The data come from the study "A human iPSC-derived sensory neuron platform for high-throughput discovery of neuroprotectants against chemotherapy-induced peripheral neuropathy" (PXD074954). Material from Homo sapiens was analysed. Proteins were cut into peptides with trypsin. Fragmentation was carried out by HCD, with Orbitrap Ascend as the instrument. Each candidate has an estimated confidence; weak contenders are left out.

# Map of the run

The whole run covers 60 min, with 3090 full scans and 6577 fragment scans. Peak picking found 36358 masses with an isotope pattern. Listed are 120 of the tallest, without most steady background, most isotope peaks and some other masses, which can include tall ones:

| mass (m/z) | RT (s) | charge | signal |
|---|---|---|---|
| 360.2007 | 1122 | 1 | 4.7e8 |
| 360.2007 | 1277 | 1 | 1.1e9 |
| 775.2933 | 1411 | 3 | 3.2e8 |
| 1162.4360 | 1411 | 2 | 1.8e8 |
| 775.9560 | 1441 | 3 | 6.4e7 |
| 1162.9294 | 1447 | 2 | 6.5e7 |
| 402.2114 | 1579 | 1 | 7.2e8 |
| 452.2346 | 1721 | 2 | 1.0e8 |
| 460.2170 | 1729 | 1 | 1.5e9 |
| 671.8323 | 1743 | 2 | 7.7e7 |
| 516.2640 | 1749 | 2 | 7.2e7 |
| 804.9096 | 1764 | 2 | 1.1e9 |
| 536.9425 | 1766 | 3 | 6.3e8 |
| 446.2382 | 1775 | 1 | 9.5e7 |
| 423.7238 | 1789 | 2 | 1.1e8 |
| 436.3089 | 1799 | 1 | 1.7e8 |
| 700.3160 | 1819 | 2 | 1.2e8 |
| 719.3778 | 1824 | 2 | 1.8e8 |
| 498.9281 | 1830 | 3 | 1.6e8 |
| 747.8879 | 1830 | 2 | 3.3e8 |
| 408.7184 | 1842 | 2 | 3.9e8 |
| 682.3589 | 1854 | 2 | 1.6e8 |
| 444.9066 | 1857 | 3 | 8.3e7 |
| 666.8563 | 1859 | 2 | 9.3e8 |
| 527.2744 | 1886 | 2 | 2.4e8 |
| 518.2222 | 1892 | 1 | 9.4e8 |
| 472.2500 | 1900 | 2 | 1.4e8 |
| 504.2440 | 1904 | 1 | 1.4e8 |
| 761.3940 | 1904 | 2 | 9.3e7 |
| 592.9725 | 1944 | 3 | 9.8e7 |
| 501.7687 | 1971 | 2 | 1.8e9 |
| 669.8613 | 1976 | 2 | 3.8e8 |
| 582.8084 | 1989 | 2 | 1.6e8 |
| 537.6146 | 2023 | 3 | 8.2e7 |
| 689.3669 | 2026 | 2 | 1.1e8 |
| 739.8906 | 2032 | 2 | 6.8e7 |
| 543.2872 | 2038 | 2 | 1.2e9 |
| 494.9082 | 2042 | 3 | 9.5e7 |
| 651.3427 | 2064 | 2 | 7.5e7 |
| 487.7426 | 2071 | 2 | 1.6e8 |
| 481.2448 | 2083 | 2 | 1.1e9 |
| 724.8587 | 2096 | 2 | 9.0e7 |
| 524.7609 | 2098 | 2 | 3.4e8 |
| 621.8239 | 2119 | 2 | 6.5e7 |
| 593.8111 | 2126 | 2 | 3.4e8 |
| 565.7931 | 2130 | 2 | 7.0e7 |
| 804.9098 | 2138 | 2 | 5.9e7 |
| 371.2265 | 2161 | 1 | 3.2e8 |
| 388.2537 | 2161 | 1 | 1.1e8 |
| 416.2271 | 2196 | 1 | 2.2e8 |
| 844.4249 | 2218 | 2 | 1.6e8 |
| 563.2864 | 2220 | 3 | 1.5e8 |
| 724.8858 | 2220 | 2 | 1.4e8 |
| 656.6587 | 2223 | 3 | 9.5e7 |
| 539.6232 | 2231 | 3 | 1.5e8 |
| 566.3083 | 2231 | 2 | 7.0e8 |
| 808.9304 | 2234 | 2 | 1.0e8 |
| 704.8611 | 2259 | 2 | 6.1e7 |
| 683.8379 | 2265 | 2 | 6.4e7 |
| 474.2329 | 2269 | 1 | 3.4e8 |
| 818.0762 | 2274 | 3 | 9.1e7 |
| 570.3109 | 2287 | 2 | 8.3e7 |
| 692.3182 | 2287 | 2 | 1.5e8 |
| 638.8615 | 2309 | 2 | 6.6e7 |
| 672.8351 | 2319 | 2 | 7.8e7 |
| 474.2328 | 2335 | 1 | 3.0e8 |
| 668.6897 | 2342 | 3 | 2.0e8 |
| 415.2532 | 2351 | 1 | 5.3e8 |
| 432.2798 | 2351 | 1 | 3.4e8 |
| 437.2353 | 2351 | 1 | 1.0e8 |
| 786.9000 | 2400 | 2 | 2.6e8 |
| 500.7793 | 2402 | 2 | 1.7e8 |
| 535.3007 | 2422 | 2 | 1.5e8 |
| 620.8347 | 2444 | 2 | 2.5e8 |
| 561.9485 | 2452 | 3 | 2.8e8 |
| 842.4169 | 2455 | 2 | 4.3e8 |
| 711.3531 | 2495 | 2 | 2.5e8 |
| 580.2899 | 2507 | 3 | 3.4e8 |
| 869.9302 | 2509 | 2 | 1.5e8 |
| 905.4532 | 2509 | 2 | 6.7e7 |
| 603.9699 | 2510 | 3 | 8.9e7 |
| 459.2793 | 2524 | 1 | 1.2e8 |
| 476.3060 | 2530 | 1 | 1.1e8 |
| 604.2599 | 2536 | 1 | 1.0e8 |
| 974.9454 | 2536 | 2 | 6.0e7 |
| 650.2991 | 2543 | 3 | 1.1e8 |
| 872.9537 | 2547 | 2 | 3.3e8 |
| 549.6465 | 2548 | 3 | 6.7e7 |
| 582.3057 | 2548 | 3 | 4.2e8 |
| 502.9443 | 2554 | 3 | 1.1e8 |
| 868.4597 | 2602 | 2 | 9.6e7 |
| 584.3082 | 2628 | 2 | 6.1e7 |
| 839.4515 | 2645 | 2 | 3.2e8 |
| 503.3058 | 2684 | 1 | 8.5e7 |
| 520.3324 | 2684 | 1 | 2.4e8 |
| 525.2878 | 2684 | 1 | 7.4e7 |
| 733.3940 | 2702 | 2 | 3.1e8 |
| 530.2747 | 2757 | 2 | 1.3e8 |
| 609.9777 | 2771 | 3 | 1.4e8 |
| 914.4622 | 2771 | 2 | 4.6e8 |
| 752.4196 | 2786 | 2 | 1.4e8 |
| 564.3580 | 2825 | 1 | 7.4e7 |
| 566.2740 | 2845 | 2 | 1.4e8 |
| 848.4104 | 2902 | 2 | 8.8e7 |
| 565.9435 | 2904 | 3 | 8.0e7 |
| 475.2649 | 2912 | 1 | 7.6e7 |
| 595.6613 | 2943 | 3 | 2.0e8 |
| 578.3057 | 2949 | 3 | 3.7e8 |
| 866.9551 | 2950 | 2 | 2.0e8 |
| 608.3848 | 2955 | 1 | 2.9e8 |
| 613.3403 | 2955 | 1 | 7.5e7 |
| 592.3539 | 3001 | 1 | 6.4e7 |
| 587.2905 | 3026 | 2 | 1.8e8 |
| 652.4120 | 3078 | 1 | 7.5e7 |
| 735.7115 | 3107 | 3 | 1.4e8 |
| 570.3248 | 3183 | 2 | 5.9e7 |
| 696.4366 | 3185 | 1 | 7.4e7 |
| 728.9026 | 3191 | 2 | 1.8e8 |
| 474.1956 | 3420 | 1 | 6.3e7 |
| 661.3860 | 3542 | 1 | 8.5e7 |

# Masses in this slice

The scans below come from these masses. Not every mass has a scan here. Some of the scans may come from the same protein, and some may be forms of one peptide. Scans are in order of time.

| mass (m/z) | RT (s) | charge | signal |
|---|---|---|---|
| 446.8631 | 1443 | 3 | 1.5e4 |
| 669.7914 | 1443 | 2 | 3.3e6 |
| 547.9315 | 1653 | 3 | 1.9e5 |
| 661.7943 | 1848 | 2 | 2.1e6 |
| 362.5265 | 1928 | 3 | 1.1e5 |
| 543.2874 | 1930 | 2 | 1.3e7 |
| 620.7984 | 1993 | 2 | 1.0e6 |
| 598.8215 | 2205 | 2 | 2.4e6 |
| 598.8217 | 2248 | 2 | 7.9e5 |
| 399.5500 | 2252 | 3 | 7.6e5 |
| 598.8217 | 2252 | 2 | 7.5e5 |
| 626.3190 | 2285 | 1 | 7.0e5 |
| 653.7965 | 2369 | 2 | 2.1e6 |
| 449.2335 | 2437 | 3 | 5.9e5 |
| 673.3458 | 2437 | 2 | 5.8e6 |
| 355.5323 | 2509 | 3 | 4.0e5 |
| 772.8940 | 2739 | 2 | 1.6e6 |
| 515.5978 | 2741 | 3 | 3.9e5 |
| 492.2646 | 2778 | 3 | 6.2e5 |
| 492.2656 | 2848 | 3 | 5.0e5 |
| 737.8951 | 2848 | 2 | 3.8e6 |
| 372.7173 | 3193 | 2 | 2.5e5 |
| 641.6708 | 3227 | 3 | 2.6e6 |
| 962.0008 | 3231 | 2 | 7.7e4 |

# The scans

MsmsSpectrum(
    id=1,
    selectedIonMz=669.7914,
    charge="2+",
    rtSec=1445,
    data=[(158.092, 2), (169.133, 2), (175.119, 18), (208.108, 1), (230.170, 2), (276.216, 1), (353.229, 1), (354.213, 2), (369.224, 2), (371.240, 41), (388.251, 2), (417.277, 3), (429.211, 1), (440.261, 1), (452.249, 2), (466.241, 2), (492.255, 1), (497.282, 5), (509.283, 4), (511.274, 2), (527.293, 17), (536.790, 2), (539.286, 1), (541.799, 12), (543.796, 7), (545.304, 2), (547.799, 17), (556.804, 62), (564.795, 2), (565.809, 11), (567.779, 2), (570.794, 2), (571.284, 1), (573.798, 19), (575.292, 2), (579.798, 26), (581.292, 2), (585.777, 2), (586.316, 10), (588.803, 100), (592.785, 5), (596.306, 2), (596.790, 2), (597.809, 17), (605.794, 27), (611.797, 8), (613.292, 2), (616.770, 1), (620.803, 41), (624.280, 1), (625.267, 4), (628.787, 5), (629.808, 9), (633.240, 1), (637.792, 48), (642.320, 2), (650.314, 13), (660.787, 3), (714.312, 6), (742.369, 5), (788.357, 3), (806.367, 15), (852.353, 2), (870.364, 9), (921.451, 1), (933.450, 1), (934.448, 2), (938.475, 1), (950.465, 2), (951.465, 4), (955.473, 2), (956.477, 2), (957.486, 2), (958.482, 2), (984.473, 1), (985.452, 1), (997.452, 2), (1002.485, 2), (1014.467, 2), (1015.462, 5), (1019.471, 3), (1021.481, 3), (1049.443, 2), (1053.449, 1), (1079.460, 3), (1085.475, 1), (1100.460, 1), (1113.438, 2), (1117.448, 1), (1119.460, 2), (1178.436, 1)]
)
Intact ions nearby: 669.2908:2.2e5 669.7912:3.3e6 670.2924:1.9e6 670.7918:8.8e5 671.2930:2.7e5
Top hit: [TMTpro]-M[Oxidation]M[Oxidation]DSS[Phospho]PVR [98%]
Annotated peaks: 158.09 is y(1)-NH3, 175.12 is y(1), 353.23 is y(3)-H2O, 354.21 is y(3)-NH3, 371.24 is y(3), 440.26 is y(4)-H3PO4, 452.25 is b(1), 527.29 is y(5)-H3PO4, 571.28 is a(2), 620.80 is parent-H3PO4²⁺, 625.27 is y(5), 637.79 is parent-CH4SO²⁺, 642.32 is y(6)-H3PO4, 650.31 is b(3)-CH4SO, 660.79 is parent-H2O²⁺, 714.31 is b(3), 870.36 is b(5)-H3PO4, 1100.46 is b(7)-CH4SO

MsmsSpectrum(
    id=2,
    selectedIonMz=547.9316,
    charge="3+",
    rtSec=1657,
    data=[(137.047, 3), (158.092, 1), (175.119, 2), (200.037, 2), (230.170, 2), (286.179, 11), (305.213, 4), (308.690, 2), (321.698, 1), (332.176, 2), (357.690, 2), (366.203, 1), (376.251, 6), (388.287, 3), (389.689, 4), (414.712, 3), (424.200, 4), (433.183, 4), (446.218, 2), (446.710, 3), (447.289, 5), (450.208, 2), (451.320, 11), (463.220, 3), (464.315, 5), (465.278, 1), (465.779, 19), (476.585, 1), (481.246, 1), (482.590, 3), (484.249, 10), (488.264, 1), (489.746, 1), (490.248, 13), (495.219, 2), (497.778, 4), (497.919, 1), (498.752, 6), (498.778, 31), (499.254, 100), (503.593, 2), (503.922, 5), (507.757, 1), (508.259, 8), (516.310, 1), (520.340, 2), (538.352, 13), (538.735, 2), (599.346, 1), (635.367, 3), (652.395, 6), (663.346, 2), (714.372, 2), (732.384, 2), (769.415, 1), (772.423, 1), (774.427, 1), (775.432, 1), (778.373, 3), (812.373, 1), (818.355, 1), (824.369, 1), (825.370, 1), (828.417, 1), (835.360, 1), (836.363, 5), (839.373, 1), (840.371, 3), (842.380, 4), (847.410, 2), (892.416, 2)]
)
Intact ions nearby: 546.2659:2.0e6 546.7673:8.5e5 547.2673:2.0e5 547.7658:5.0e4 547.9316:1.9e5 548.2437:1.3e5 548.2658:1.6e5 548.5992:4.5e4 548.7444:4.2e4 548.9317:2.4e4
Top hit: [TMTpro]-AAS[Phospho]M[Oxidation]DNNSK[TMTpro] [90%]
Annotated peaks: 305.21 is tag ion, 376.25 is b(1), 447.29 is b(2), 451.32 is y(1), 516.31 is b(3)-H3PO4, 520.34 is y(2)-H2O, 538.35 is y(2), 635.37 is y(3)-NH3, 652.40 is y(3), 663.35 is b(4)-H3PO4, 778.37 is b(5)-H3PO4, 892.42 is b(6)-H3PO4

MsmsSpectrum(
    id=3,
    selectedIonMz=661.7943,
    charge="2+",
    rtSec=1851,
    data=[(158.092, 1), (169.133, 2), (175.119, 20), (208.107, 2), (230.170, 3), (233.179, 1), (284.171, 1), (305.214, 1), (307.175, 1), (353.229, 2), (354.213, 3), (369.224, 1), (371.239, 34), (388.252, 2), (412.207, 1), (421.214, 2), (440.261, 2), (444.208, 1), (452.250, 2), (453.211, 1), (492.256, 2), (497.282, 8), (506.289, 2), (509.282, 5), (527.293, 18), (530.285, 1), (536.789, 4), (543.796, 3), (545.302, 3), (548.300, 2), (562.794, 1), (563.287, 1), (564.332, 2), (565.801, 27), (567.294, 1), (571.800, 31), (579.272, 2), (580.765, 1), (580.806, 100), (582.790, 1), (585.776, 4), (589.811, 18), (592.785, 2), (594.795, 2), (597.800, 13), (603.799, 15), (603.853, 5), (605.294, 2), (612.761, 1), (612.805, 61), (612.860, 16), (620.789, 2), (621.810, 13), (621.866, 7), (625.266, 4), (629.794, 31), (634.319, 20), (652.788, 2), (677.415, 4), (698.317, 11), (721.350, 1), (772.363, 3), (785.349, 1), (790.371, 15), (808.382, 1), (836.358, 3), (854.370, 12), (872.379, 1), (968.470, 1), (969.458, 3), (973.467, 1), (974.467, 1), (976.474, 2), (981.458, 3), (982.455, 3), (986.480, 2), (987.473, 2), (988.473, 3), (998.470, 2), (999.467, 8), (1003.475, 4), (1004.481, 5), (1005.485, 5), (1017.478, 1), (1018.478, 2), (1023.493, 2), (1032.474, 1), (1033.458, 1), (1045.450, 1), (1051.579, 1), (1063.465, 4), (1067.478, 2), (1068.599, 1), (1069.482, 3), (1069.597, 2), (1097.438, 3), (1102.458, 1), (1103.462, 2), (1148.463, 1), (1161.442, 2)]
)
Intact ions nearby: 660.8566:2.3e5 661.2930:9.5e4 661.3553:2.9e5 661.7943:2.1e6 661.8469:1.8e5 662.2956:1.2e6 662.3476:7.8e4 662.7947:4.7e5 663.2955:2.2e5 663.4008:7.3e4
Relative to scan 1, the neutral mass is about 15.99 Da lighter. Shared peaks include that scan's b(1), y(1), y(3) and y(5). Shifted by that mass: scan 1's b(3) to 698.32.
Top hit: [TMTpro]-M[Oxidation]MDSS[Phospho]PVR [90%]; or [TMTpro]-MM[Oxidation]DSS[Phospho]PVR [5%]
Same sequence; the site is what is uncertain.
Annotated peaks, assuming the first: 158.09 is y(1)-NH3, 175.12 is y(1), 305.21 is tag ion, 353.23 is y(3)-H2O, 354.21 is y(3)-NH3, 371.24 is y(3), 440.26 is y(4)-H3PO4, 452.25 is b(1), 527.29 is y(5)-H3PO4, 612.81 is parent-H3PO4²⁺, 625.27 is y(5), 629.79 is parent-CH4SO²⁺, 634.32 is b(3)-CH4SO, 652.79 is parent-H2O²⁺, 698.32 is b(3), 721.35 is b(4)-CH4SO, 785.35 is b(4), 854.37 is b(5)-H3PO4, 1148.46 is b(7)

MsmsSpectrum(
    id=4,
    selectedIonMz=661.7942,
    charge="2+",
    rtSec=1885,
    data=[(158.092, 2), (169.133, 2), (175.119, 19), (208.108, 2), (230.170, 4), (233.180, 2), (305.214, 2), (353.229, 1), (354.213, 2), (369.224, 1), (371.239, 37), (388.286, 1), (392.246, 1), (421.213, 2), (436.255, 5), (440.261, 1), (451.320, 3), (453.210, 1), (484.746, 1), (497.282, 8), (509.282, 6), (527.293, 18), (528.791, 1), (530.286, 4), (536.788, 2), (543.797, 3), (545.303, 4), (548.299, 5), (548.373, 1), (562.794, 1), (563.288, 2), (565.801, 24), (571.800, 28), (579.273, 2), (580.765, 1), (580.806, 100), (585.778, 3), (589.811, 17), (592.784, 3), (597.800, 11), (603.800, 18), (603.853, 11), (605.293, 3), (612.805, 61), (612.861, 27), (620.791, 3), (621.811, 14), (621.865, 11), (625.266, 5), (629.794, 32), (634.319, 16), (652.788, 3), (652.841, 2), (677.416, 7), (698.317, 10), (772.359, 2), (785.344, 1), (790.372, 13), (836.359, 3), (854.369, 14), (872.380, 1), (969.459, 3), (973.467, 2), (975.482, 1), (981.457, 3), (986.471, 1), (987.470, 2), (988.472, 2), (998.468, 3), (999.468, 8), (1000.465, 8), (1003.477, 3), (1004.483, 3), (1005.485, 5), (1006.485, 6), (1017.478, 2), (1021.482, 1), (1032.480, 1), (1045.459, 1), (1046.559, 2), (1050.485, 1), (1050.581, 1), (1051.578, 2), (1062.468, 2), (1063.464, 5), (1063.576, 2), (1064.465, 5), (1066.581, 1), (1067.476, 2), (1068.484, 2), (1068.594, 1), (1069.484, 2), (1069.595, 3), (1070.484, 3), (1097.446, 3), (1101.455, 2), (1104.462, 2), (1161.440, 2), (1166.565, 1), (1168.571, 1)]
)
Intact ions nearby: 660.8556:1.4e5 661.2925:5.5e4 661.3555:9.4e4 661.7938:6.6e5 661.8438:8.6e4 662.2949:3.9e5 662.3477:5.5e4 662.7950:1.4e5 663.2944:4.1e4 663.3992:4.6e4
The same precursor as scan 3. A modification may sit on another residue here, which would move the fragments between the two sites. Recurring here: scan 3's b(3), b(4), y(1), y(3) and y(5).
Top hit: [TMTpro]-MM[Oxidation]DSS[Phospho]PVR [95%]
Annotated peaks: 158.09 is y(1)-NH3, 175.12 is y(1), 305.21 is tag ion, 353.23 is y(3)-H2O, 354.21 is y(3)-NH3, 371.24 is y(3), 436.26 is b(1), 440.26 is y(4)-H3PO4, 527.29 is y(5)-H3PO4, 612.81 is parent-H3PO4²⁺, 625.27 is y(5), 629.79 is parent-CH4SO²⁺, 634.32 is b(3)-CH4SO, 652.79 is parent-H2O²⁺, 698.32 is b(3), 785.34 is b(4), 854.37 is b(5)-H3PO4, 1050.49 is b(7)-H3PO4

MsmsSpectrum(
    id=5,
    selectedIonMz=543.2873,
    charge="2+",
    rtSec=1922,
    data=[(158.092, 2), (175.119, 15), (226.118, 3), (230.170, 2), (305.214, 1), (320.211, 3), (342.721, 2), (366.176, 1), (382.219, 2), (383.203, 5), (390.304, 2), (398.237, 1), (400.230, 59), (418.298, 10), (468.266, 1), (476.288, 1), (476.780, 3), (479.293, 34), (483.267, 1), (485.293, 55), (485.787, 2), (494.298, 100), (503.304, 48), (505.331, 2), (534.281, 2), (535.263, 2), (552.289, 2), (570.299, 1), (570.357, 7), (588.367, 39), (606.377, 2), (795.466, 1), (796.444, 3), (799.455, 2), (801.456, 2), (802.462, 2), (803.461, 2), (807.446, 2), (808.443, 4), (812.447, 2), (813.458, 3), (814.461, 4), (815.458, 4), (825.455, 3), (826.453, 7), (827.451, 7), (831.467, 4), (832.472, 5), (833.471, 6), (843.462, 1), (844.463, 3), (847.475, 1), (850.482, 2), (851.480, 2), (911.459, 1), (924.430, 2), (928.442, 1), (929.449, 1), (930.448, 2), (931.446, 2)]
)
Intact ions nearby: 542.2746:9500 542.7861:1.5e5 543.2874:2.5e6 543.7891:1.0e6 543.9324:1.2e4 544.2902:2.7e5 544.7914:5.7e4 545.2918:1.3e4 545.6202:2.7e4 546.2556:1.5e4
Top hit: [TMTpro]-LST[Phospho]PGAR [95%]
Annotated peaks: 158.09 is y(1)-NH3, 175.12 is y(1), 226.12 is int(PGA), 305.21 is tag ion, 382.22 is y(4)-H2O, 383.20 is y(4)-NH3, 390.30 is a(1), 400.23 is y(4), 418.30 is b(1), 483.27 is y(5)-H3PO4, 494.30 is parent-H3PO4²⁺, 505.33 is b(2), 534.28 is parent-H2O²⁺, 570.30 is y(6)-H3PO4, 588.37 is b(3)-H3PO4, 911.46 is b(6)

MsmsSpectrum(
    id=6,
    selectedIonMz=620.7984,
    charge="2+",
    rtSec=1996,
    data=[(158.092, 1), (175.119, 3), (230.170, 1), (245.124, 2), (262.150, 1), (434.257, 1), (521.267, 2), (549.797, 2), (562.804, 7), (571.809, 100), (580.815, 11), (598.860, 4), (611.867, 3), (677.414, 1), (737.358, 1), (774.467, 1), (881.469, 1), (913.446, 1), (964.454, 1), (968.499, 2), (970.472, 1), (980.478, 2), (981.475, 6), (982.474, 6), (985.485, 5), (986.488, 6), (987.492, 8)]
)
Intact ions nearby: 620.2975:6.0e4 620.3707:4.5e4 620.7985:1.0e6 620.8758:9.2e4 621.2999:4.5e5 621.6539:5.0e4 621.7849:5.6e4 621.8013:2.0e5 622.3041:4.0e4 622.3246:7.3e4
Top hit: [TMTpro]-TFS[Phospho]TSASR [65%]; or [TMTpro]-T[Phospho]FSTSASR [25%]
Same sequence; the site is what is uncertain.
Annotated peaks, assuming the first: 158.09 is y(1)-NH3, 175.12 is y(1), 245.12 is y(2)-NH3, 262.15 is y(2), 521.27 is y(5), 571.81 is parent-H3PO4²⁺, 737.36 is y(7)-H3PO4, 881.47 is b(6)-H3PO4, 968.50 is b(7)-H3PO4

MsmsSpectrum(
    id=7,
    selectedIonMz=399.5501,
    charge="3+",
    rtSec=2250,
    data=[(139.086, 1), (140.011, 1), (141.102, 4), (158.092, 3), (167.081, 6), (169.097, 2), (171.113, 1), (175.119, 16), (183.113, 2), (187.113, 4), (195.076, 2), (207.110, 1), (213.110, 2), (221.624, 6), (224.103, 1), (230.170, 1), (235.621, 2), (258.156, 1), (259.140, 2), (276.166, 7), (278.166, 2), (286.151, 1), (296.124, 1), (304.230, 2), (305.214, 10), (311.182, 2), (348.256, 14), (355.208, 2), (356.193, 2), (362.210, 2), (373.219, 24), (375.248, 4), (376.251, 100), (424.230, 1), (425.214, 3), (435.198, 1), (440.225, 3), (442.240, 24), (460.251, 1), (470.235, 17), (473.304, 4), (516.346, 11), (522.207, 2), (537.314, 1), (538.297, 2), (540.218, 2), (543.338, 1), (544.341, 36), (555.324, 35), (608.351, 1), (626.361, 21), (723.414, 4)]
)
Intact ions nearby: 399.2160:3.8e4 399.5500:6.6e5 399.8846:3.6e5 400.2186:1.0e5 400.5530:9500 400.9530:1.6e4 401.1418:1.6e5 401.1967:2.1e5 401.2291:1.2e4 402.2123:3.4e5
Top hit: [TMTpro]-APALS[Phospho]PTR [90%]
Annotated peaks: 141.10 is int(PA-CO), 158.09 is y(1)-NH3, 169.10 is int(PA), 175.12 is y(1), 187.11 is y(3)²⁺, 221.62 is y(4)-H3PO4²⁺, 258.16 is y(2)-H2O, 259.14 is y(2)-NH3, 276.17 is y(2), 278.17 is y(5)-H3PO4²⁺, 305.21 is tag ion, 348.26 is a(1), 355.21 is y(3)-H2O, 356.19 is y(3)-NH3, 362.21 is y(7)-H3PO4²⁺, 373.22 is y(3), 376.25 is b(1), 442.24 is y(4)-H3PO4, 473.30 is b(2), 516.35 is a(3), 522.21 is y(4)-H2O, 540.22 is y(4), 544.34 is b(3), 555.32 is y(5)-H3PO4, 626.36 is y(6)-H3PO4, 723.41 is y(7)-H3PO4

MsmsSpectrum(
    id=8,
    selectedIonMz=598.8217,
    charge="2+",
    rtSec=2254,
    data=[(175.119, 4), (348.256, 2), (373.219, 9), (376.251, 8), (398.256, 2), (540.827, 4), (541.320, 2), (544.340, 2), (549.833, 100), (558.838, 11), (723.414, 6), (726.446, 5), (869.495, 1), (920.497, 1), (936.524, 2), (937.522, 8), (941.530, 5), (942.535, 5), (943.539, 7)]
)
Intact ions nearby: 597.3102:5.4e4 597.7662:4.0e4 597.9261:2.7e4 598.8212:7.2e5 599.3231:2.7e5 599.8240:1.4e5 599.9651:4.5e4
The same neutral mass as scan 7, at another charge and at about the same time. Recurring here: scan 7's b(1), b(3), y(1) and y(3).
Top hit: [TMTpro]-APALS[Phospho]PTR [60%]; or something unlisted [40%]
Annotated peaks: 175.12 is y(1), 348.26 is a(1), 373.22 is y(3), 376.25 is b(1), 544.34 is b(3), 549.83 is parent-H3PO4²⁺, 723.41 is y(7)-H3PO4, 726.45 is b(5)-H3PO4

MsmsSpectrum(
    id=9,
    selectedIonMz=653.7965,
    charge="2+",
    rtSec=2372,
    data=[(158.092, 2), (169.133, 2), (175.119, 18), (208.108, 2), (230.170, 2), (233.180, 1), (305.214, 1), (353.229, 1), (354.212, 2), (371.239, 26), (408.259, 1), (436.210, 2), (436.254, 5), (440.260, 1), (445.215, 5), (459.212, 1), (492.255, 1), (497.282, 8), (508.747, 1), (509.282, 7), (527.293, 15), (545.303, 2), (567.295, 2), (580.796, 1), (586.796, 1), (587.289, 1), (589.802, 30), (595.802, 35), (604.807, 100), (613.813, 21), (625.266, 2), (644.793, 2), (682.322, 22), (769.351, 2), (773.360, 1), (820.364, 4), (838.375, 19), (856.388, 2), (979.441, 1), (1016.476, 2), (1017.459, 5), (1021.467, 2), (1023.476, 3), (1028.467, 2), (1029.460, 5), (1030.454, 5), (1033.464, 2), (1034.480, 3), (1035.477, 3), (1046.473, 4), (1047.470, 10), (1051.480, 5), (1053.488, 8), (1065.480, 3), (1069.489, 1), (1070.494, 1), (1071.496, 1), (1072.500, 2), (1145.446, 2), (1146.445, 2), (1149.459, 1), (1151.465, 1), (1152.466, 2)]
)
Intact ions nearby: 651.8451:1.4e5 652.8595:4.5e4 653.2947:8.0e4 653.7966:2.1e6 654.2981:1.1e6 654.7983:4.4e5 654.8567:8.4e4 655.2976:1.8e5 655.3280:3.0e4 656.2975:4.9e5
Relative to scan 4, the neutral mass is about 16.00 Da lighter. Recurring here: that scan's b(1), y(1), y(3) and y(5). Shifted by that mass: that scan's b(3) to 682.32, b(4) to 769.35.
Top hit: [TMTpro]-MMDSS[Phospho]PVR [99%]
Annotated peaks: 158.09 is y(1)-NH3, 175.12 is y(1), 305.21 is tag ion, 353.23 is y(3)-H2O, 354.21 is y(3)-NH3, 371.24 is y(3), 408.26 is a(1), 436.25 is b(1), 440.26 is y(4)-H3PO4, 527.29 is y(5)-H3PO4, 567.30 is b(2), 604.81 is parent-H3PO4²⁺, 625.27 is y(5), 644.79 is parent-H2O²⁺, 682.32 is b(3), 769.35 is b(4), 773.36 is y(7)-H3PO4, 838.38 is b(5)-H3PO4

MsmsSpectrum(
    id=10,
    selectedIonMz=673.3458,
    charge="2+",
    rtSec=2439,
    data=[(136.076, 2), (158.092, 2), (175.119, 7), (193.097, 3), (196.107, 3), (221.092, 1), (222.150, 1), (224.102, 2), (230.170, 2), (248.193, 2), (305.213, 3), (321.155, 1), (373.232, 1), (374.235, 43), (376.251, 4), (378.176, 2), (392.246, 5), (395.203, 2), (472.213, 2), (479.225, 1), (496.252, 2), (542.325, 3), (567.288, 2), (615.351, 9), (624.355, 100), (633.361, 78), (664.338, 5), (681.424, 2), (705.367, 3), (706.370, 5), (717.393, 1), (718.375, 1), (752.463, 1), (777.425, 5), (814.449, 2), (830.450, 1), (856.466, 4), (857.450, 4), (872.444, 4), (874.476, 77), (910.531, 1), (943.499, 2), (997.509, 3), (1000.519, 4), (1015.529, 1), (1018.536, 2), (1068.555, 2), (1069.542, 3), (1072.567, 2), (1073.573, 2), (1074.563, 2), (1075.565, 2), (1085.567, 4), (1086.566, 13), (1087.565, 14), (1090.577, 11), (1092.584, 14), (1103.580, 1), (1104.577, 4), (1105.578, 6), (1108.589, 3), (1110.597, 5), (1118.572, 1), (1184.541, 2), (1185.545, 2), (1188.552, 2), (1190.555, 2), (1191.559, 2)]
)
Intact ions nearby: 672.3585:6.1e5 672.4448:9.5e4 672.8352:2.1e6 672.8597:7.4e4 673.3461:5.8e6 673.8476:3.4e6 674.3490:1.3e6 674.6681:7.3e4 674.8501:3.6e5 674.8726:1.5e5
Top hit: [TMTpro]-S[Phospho]PPLATGYR [99%]
Annotated peaks: 136.08 is imm. Y, 158.09 is y(1)-NH3, 175.12 is y(1), 193.10 is int(GY-CO), 221.09 is int(GY), 305.21 is tag ion, 321.16 is y(2)-NH3, 378.18 is y(3)-NH3, 395.20 is y(3), 472.21 is b(1), 479.23 is y(4)-NH3, 496.25 is y(4), 567.29 is y(5), 624.36 is parent-H3PO4²⁺, 664.34 is parent-H2O²⁺, 681.42 is b(4)-H3PO4, 752.46 is b(5)-H3PO4, 777.43 is y(7), 856.47 is y(8)-H2O, 857.45 is y(8)-NH3, 874.48 is y(8), 910.53 is b(7)-H3PO4

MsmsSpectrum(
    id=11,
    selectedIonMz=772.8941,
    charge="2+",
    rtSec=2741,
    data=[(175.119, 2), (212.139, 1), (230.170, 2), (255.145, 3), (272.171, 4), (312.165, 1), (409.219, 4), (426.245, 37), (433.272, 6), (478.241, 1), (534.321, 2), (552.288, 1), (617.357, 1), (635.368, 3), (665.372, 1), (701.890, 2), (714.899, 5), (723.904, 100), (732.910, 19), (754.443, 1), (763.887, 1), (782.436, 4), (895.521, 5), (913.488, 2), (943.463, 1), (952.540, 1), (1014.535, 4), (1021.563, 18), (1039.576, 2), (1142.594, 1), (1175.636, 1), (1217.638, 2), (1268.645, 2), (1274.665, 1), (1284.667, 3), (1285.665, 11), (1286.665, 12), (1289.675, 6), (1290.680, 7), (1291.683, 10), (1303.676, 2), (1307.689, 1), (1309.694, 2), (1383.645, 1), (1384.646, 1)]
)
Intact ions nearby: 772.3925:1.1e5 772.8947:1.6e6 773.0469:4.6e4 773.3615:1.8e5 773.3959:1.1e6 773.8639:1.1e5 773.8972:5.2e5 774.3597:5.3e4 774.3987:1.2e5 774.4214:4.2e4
Top hit: [TMTpro]-QTTFLGS[Phospho]PGPR [99%]
Annotated peaks: 175.12 is y(1), 255.15 is y(2)-NH3, 272.17 is y(2), 312.17 is y(3)-NH3, 409.22 is y(4)-NH3, 426.25 is y(4), 433.27 is b(1), 534.32 is b(2), 552.29 is y(6)-H3PO4, 617.36 is b(3)-H2O, 635.37 is b(3), 665.37 is y(7)-H3PO4, 723.90 is parent-H3PO4²⁺, 754.44 is a(4), 763.89 is parent-H2O²⁺, 782.44 is b(4), 895.52 is b(5), 913.49 is y(9)-H3PO4, 952.54 is b(6), 1014.54 is y(10)-H3PO4, 1021.56 is b(7)-H3PO4, 1175.64 is b(9)-H3PO4

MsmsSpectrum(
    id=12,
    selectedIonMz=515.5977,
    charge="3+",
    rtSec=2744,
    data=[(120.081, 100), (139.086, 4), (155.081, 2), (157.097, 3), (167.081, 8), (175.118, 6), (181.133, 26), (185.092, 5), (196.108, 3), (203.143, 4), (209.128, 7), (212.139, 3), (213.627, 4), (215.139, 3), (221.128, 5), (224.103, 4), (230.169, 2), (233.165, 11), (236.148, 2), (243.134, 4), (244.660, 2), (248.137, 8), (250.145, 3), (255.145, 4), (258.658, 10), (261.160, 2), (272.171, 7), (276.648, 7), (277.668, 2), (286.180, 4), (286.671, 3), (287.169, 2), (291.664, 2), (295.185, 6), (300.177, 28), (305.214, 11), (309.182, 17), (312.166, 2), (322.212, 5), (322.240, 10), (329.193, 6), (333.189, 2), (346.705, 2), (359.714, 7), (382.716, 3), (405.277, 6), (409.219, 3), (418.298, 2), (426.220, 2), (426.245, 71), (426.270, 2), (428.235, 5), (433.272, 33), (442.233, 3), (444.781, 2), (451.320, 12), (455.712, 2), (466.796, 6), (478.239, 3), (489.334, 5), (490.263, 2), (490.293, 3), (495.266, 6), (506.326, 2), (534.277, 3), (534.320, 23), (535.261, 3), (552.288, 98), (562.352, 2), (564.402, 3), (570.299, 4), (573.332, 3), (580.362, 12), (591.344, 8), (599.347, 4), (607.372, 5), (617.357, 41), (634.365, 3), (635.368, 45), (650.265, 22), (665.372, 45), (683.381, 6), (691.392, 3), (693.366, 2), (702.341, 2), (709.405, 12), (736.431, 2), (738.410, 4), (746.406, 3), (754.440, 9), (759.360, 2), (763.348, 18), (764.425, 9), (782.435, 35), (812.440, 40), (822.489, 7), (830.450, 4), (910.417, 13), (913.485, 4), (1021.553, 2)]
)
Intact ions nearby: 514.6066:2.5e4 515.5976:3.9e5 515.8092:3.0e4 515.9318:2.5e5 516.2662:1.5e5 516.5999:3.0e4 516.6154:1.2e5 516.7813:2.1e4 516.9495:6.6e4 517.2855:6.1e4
The same neutral mass as scan 11, in a different charge state and at about the same time. Recurring here: scan 11's b(1), b(2), b(3), b(4), y(1), y(2) and y(4).
Top hit: [TMTpro]-QTTFLGS[Phospho]PGPR [99%]
Annotated peaks: 120.08 is imm. F, 155.08 is int(PG), 175.12 is y(1), 213.63 is y(4)²⁺, 233.17 is int(FL-CO), 248.14 is y(5)-H3PO4²⁺, 255.15 is y(2)-NH3, 261.16 is int(FL), 272.17 is y(2), 276.65 is y(6)-H3PO4²⁺, 305.21 is tag ion, 312.17 is y(3)-NH3, 329.19 is y(3), 333.19 is y(7)-H3PO4²⁺, 405.28 is a(1), 409.22 is y(4)-NH3, 426.25 is y(4), 433.27 is b(1), 455.71 is y(8)²⁺, 495.27 is y(5)-H3PO4, 506.33 is a(2), 534.32 is b(2), 552.29 is y(6)-H3PO4, 607.37 is a(3), 617.36 is b(3)-H2O, 635.37 is b(3), 650.27 is y(6), 665.37 is y(7)-H3PO4, 754.44 is a(4), 763.35 is y(7), 764.43 is b(4)-H2O, 782.44 is b(4), 812.44 is y(8)-H3PO4, 910.42 is y(8), 913.49 is y(9)-H3PO4, 1021.55 is b(7)-H3PO4

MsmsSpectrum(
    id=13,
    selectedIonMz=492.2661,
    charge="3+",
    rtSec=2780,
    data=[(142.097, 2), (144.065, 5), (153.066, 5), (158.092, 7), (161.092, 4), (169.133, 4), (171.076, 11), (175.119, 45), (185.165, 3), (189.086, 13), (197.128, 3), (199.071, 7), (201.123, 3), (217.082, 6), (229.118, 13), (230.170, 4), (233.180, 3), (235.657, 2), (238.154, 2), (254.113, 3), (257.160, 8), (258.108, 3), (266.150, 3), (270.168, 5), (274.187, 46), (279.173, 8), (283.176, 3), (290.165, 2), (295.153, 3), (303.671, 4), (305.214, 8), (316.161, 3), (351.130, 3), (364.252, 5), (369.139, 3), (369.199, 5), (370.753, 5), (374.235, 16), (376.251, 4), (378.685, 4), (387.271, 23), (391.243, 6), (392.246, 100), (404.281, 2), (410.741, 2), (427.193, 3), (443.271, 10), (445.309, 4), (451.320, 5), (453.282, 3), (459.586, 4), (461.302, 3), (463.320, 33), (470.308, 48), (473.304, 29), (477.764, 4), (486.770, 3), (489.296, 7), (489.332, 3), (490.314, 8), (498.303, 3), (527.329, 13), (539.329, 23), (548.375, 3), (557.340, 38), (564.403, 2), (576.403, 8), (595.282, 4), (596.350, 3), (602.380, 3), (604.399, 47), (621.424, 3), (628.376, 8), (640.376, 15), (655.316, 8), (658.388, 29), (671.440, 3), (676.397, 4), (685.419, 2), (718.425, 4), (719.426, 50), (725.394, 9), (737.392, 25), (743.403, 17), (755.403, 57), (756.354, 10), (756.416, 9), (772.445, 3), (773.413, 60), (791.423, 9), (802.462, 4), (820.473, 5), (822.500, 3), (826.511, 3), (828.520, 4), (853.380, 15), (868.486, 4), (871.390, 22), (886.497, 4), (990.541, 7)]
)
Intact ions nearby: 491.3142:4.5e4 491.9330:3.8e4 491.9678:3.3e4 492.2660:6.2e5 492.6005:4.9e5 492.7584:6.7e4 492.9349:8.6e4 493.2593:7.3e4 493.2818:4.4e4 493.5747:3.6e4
Top hit: [TMTpro]-SVIDTST[Phospho]IVR [98%]
Annotated peaks: 158.09 is y(1)-NH3, 161.09 is int(TS-CO), 171.08 is int(TS-H2O), 175.12 is y(1), 189.09 is int(TS), 199.07 is int(DT-H2O), 201.12 is int(ID-CO), 217.08 is int(DT), 229.12 is int(ID), 235.66 is y(4)-H3PO4²⁺, 257.16 is y(2)-NH3, 274.19 is y(2), 279.17 is y(5)-H3PO4²⁺, 305.21 is tag ion, 364.25 is a(1), 378.69 is y(6)²⁺, 387.27 is y(3), 392.25 is b(1), 427.19 is y(7)-H2O²⁺, 463.32 is a(2), 470.31 is y(4)-H3PO4, 473.30 is b(2)-H2O, 557.34 is y(5)-H3PO4, 576.40 is a(3), 604.40 is b(3), 655.32 is y(5), 658.39 is y(6)-H3PO4, 719.43 is b(4), 773.41 is y(7)-H3PO4, 802.46 is b(5)-H2O, 820.47 is b(5), 853.38 is y(7)-H2O, 871.39 is y(7), 886.50 is y(8)-H3PO4, 990.54 is b(7)-H3PO4

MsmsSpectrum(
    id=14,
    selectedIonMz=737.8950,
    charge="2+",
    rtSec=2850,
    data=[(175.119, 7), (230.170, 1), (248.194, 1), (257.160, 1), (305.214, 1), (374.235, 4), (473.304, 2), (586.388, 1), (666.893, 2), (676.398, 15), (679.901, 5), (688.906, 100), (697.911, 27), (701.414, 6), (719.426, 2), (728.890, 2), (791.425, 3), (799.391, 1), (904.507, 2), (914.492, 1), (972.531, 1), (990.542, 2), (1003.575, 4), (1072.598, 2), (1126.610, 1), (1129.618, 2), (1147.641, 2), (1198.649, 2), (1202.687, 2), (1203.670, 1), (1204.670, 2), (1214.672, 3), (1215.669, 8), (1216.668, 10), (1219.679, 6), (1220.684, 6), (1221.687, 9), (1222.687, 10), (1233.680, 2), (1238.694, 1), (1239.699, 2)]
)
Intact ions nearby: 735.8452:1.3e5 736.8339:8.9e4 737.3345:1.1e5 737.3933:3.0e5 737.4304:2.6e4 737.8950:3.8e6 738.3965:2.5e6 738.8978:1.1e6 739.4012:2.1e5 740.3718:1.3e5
Top hit: [TMTpro]-S[Phospho]VIDTSTIVR [99%]
Annotated peaks: 175.12 is y(1), 257.16 is y(2)-NH3, 305.21 is tag ion, 473.30 is b(2)-H3PO4, 586.39 is b(3)-H3PO4, 676.40 is y(6), 688.91 is parent-H3PO4²⁺, 701.41 is b(4)-H3PO4, 728.89 is parent-H2O²⁺, 791.43 is y(7), 799.39 is b(4), 904.51 is y(8), 990.54 is b(7)-H3PO4, 1003.58 is y(9), 1202.69 is b(9)-H3PO4

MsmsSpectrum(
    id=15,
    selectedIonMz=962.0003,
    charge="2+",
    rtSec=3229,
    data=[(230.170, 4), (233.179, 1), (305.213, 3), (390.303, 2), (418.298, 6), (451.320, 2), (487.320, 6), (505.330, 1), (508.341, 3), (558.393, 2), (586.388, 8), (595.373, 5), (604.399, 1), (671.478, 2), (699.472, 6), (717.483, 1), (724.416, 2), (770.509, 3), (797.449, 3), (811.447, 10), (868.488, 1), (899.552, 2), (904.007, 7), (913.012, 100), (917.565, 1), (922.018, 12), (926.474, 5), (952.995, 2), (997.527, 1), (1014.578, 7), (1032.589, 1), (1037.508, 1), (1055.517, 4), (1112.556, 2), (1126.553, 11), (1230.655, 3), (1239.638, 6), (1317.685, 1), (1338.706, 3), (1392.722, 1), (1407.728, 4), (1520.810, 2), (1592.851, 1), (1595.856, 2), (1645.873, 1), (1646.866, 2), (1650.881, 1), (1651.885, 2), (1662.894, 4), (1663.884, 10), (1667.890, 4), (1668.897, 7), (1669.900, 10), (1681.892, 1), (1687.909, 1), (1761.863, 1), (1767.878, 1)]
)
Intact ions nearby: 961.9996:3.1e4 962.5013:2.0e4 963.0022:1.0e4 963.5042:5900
Top hit: [TMTpro]-LS[Phospho]VIAEDSESGK[TMTpro] [99%]
Annotated peaks: 305.21 is tag ion, 390.30 is a(1), 418.30 is b(1), 451.32 is y(1), 487.32 is b(2)-H3PO4, 508.34 is y(2), 586.39 is b(3)-H3PO4, 595.37 is y(3), 699.47 is b(4)-H3PO4, 724.42 is y(4), 770.51 is b(5)-H3PO4, 797.45 is b(4), 811.45 is y(5), 868.49 is b(5), 899.55 is b(6)-H3PO4, 913.01 is parent-H3PO4²⁺, 926.47 is y(6), 953.00 is parent-H2O²⁺, 997.53 is b(6), 1014.58 is b(7)-H3PO4, 1037.51 is y(7)-H2O, 1055.52 is y(7), 1112.56 is b(7), 1126.55 is y(8), 1230.66 is b(9)-H3PO4, 1239.64 is y(9), 1317.69 is b(10)-H3PO4, 1338.71 is y(10), 1407.73 is y(11)-H3PO4

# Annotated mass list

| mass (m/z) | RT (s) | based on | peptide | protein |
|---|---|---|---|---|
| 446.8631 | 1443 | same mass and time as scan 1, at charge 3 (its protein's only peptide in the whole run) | [TMTpro]-M[Oxidation]M[Oxidation]DSS[Phospho]PVR | PTPN21 (rests on one peptide) |
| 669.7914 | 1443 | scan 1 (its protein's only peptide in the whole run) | [TMTpro]-M[Oxidation]M[Oxidation]DSS[Phospho]PVR | PTPN21 (rests on one peptide) |
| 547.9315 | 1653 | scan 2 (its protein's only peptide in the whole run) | [TMTpro]-AAS[Phospho]M[Oxidation]DNNSK[TMTpro] | FOXO1 (rests on one peptide) |
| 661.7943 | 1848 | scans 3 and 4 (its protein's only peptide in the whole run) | [TMTpro]-MM[Oxidation]DSS[Phospho]PVR | PTPN21 (rests on one peptide) |
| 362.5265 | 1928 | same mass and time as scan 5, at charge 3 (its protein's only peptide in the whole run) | [TMTpro]-LST[Phospho]PGAR | MCM6 (rests on one peptide) |
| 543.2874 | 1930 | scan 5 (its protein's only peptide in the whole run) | [TMTpro]-LST[Phospho]PGAR | MCM6 (rests on one peptide) |
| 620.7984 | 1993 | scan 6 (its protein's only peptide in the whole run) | [TMTpro]-TFS[Phospho]TSASR (site uncertain) | SACS (rests on one peptide) |
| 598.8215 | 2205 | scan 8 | [TMTpro]-APALS[Phospho]PTR (uncertain) | - |
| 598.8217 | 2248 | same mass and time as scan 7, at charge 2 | [TMTpro]-APALS[Phospho]PTR | - |
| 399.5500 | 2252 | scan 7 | [TMTpro]-APALS[Phospho]PTR | - |
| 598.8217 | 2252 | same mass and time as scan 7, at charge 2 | [TMTpro]-APALS[Phospho]PTR | - |
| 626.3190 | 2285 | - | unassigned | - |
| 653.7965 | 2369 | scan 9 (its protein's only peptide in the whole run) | [TMTpro]-MMDSS[Phospho]PVR | PTPN21 (rests on one peptide) |
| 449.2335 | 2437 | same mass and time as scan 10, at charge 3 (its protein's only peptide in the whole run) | [TMTpro]-S[Phospho]PPLATGYR | RBM23 (rests on one peptide) |
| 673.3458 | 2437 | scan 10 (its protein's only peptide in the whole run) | [TMTpro]-S[Phospho]PPLATGYR | RBM23 (rests on one peptide) |
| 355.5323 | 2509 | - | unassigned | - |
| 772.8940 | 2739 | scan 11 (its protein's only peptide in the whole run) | [TMTpro]-QTTFLGS[Phospho]PGPR | OSBPL5 (rests on one peptide) |
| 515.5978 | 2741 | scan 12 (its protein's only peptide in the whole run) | [TMTpro]-QTTFLGS[Phospho]PGPR | OSBPL5 (rests on one peptide) |
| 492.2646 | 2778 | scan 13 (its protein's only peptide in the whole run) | [TMTpro]-SVIDTST[Phospho]IVR | STRN (rests on one peptide) |
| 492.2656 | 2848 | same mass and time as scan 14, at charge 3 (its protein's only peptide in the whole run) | [TMTpro]-S[Phospho]VIDTSTIVR | STRN (rests on one peptide) |
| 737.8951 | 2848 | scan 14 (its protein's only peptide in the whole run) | [TMTpro]-S[Phospho]VIDTSTIVR | STRN (rests on one peptide) |
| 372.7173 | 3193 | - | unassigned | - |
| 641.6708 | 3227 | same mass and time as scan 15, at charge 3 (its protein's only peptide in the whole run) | [TMTpro]-LS[Phospho]VIAEDSESGK[TMTpro] | IL10RB (rests on one peptide) |
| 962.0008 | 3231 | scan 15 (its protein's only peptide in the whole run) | [TMTpro]-LS[Phospho]VIAEDSESGK[TMTpro] | IL10RB (rests on one peptide) |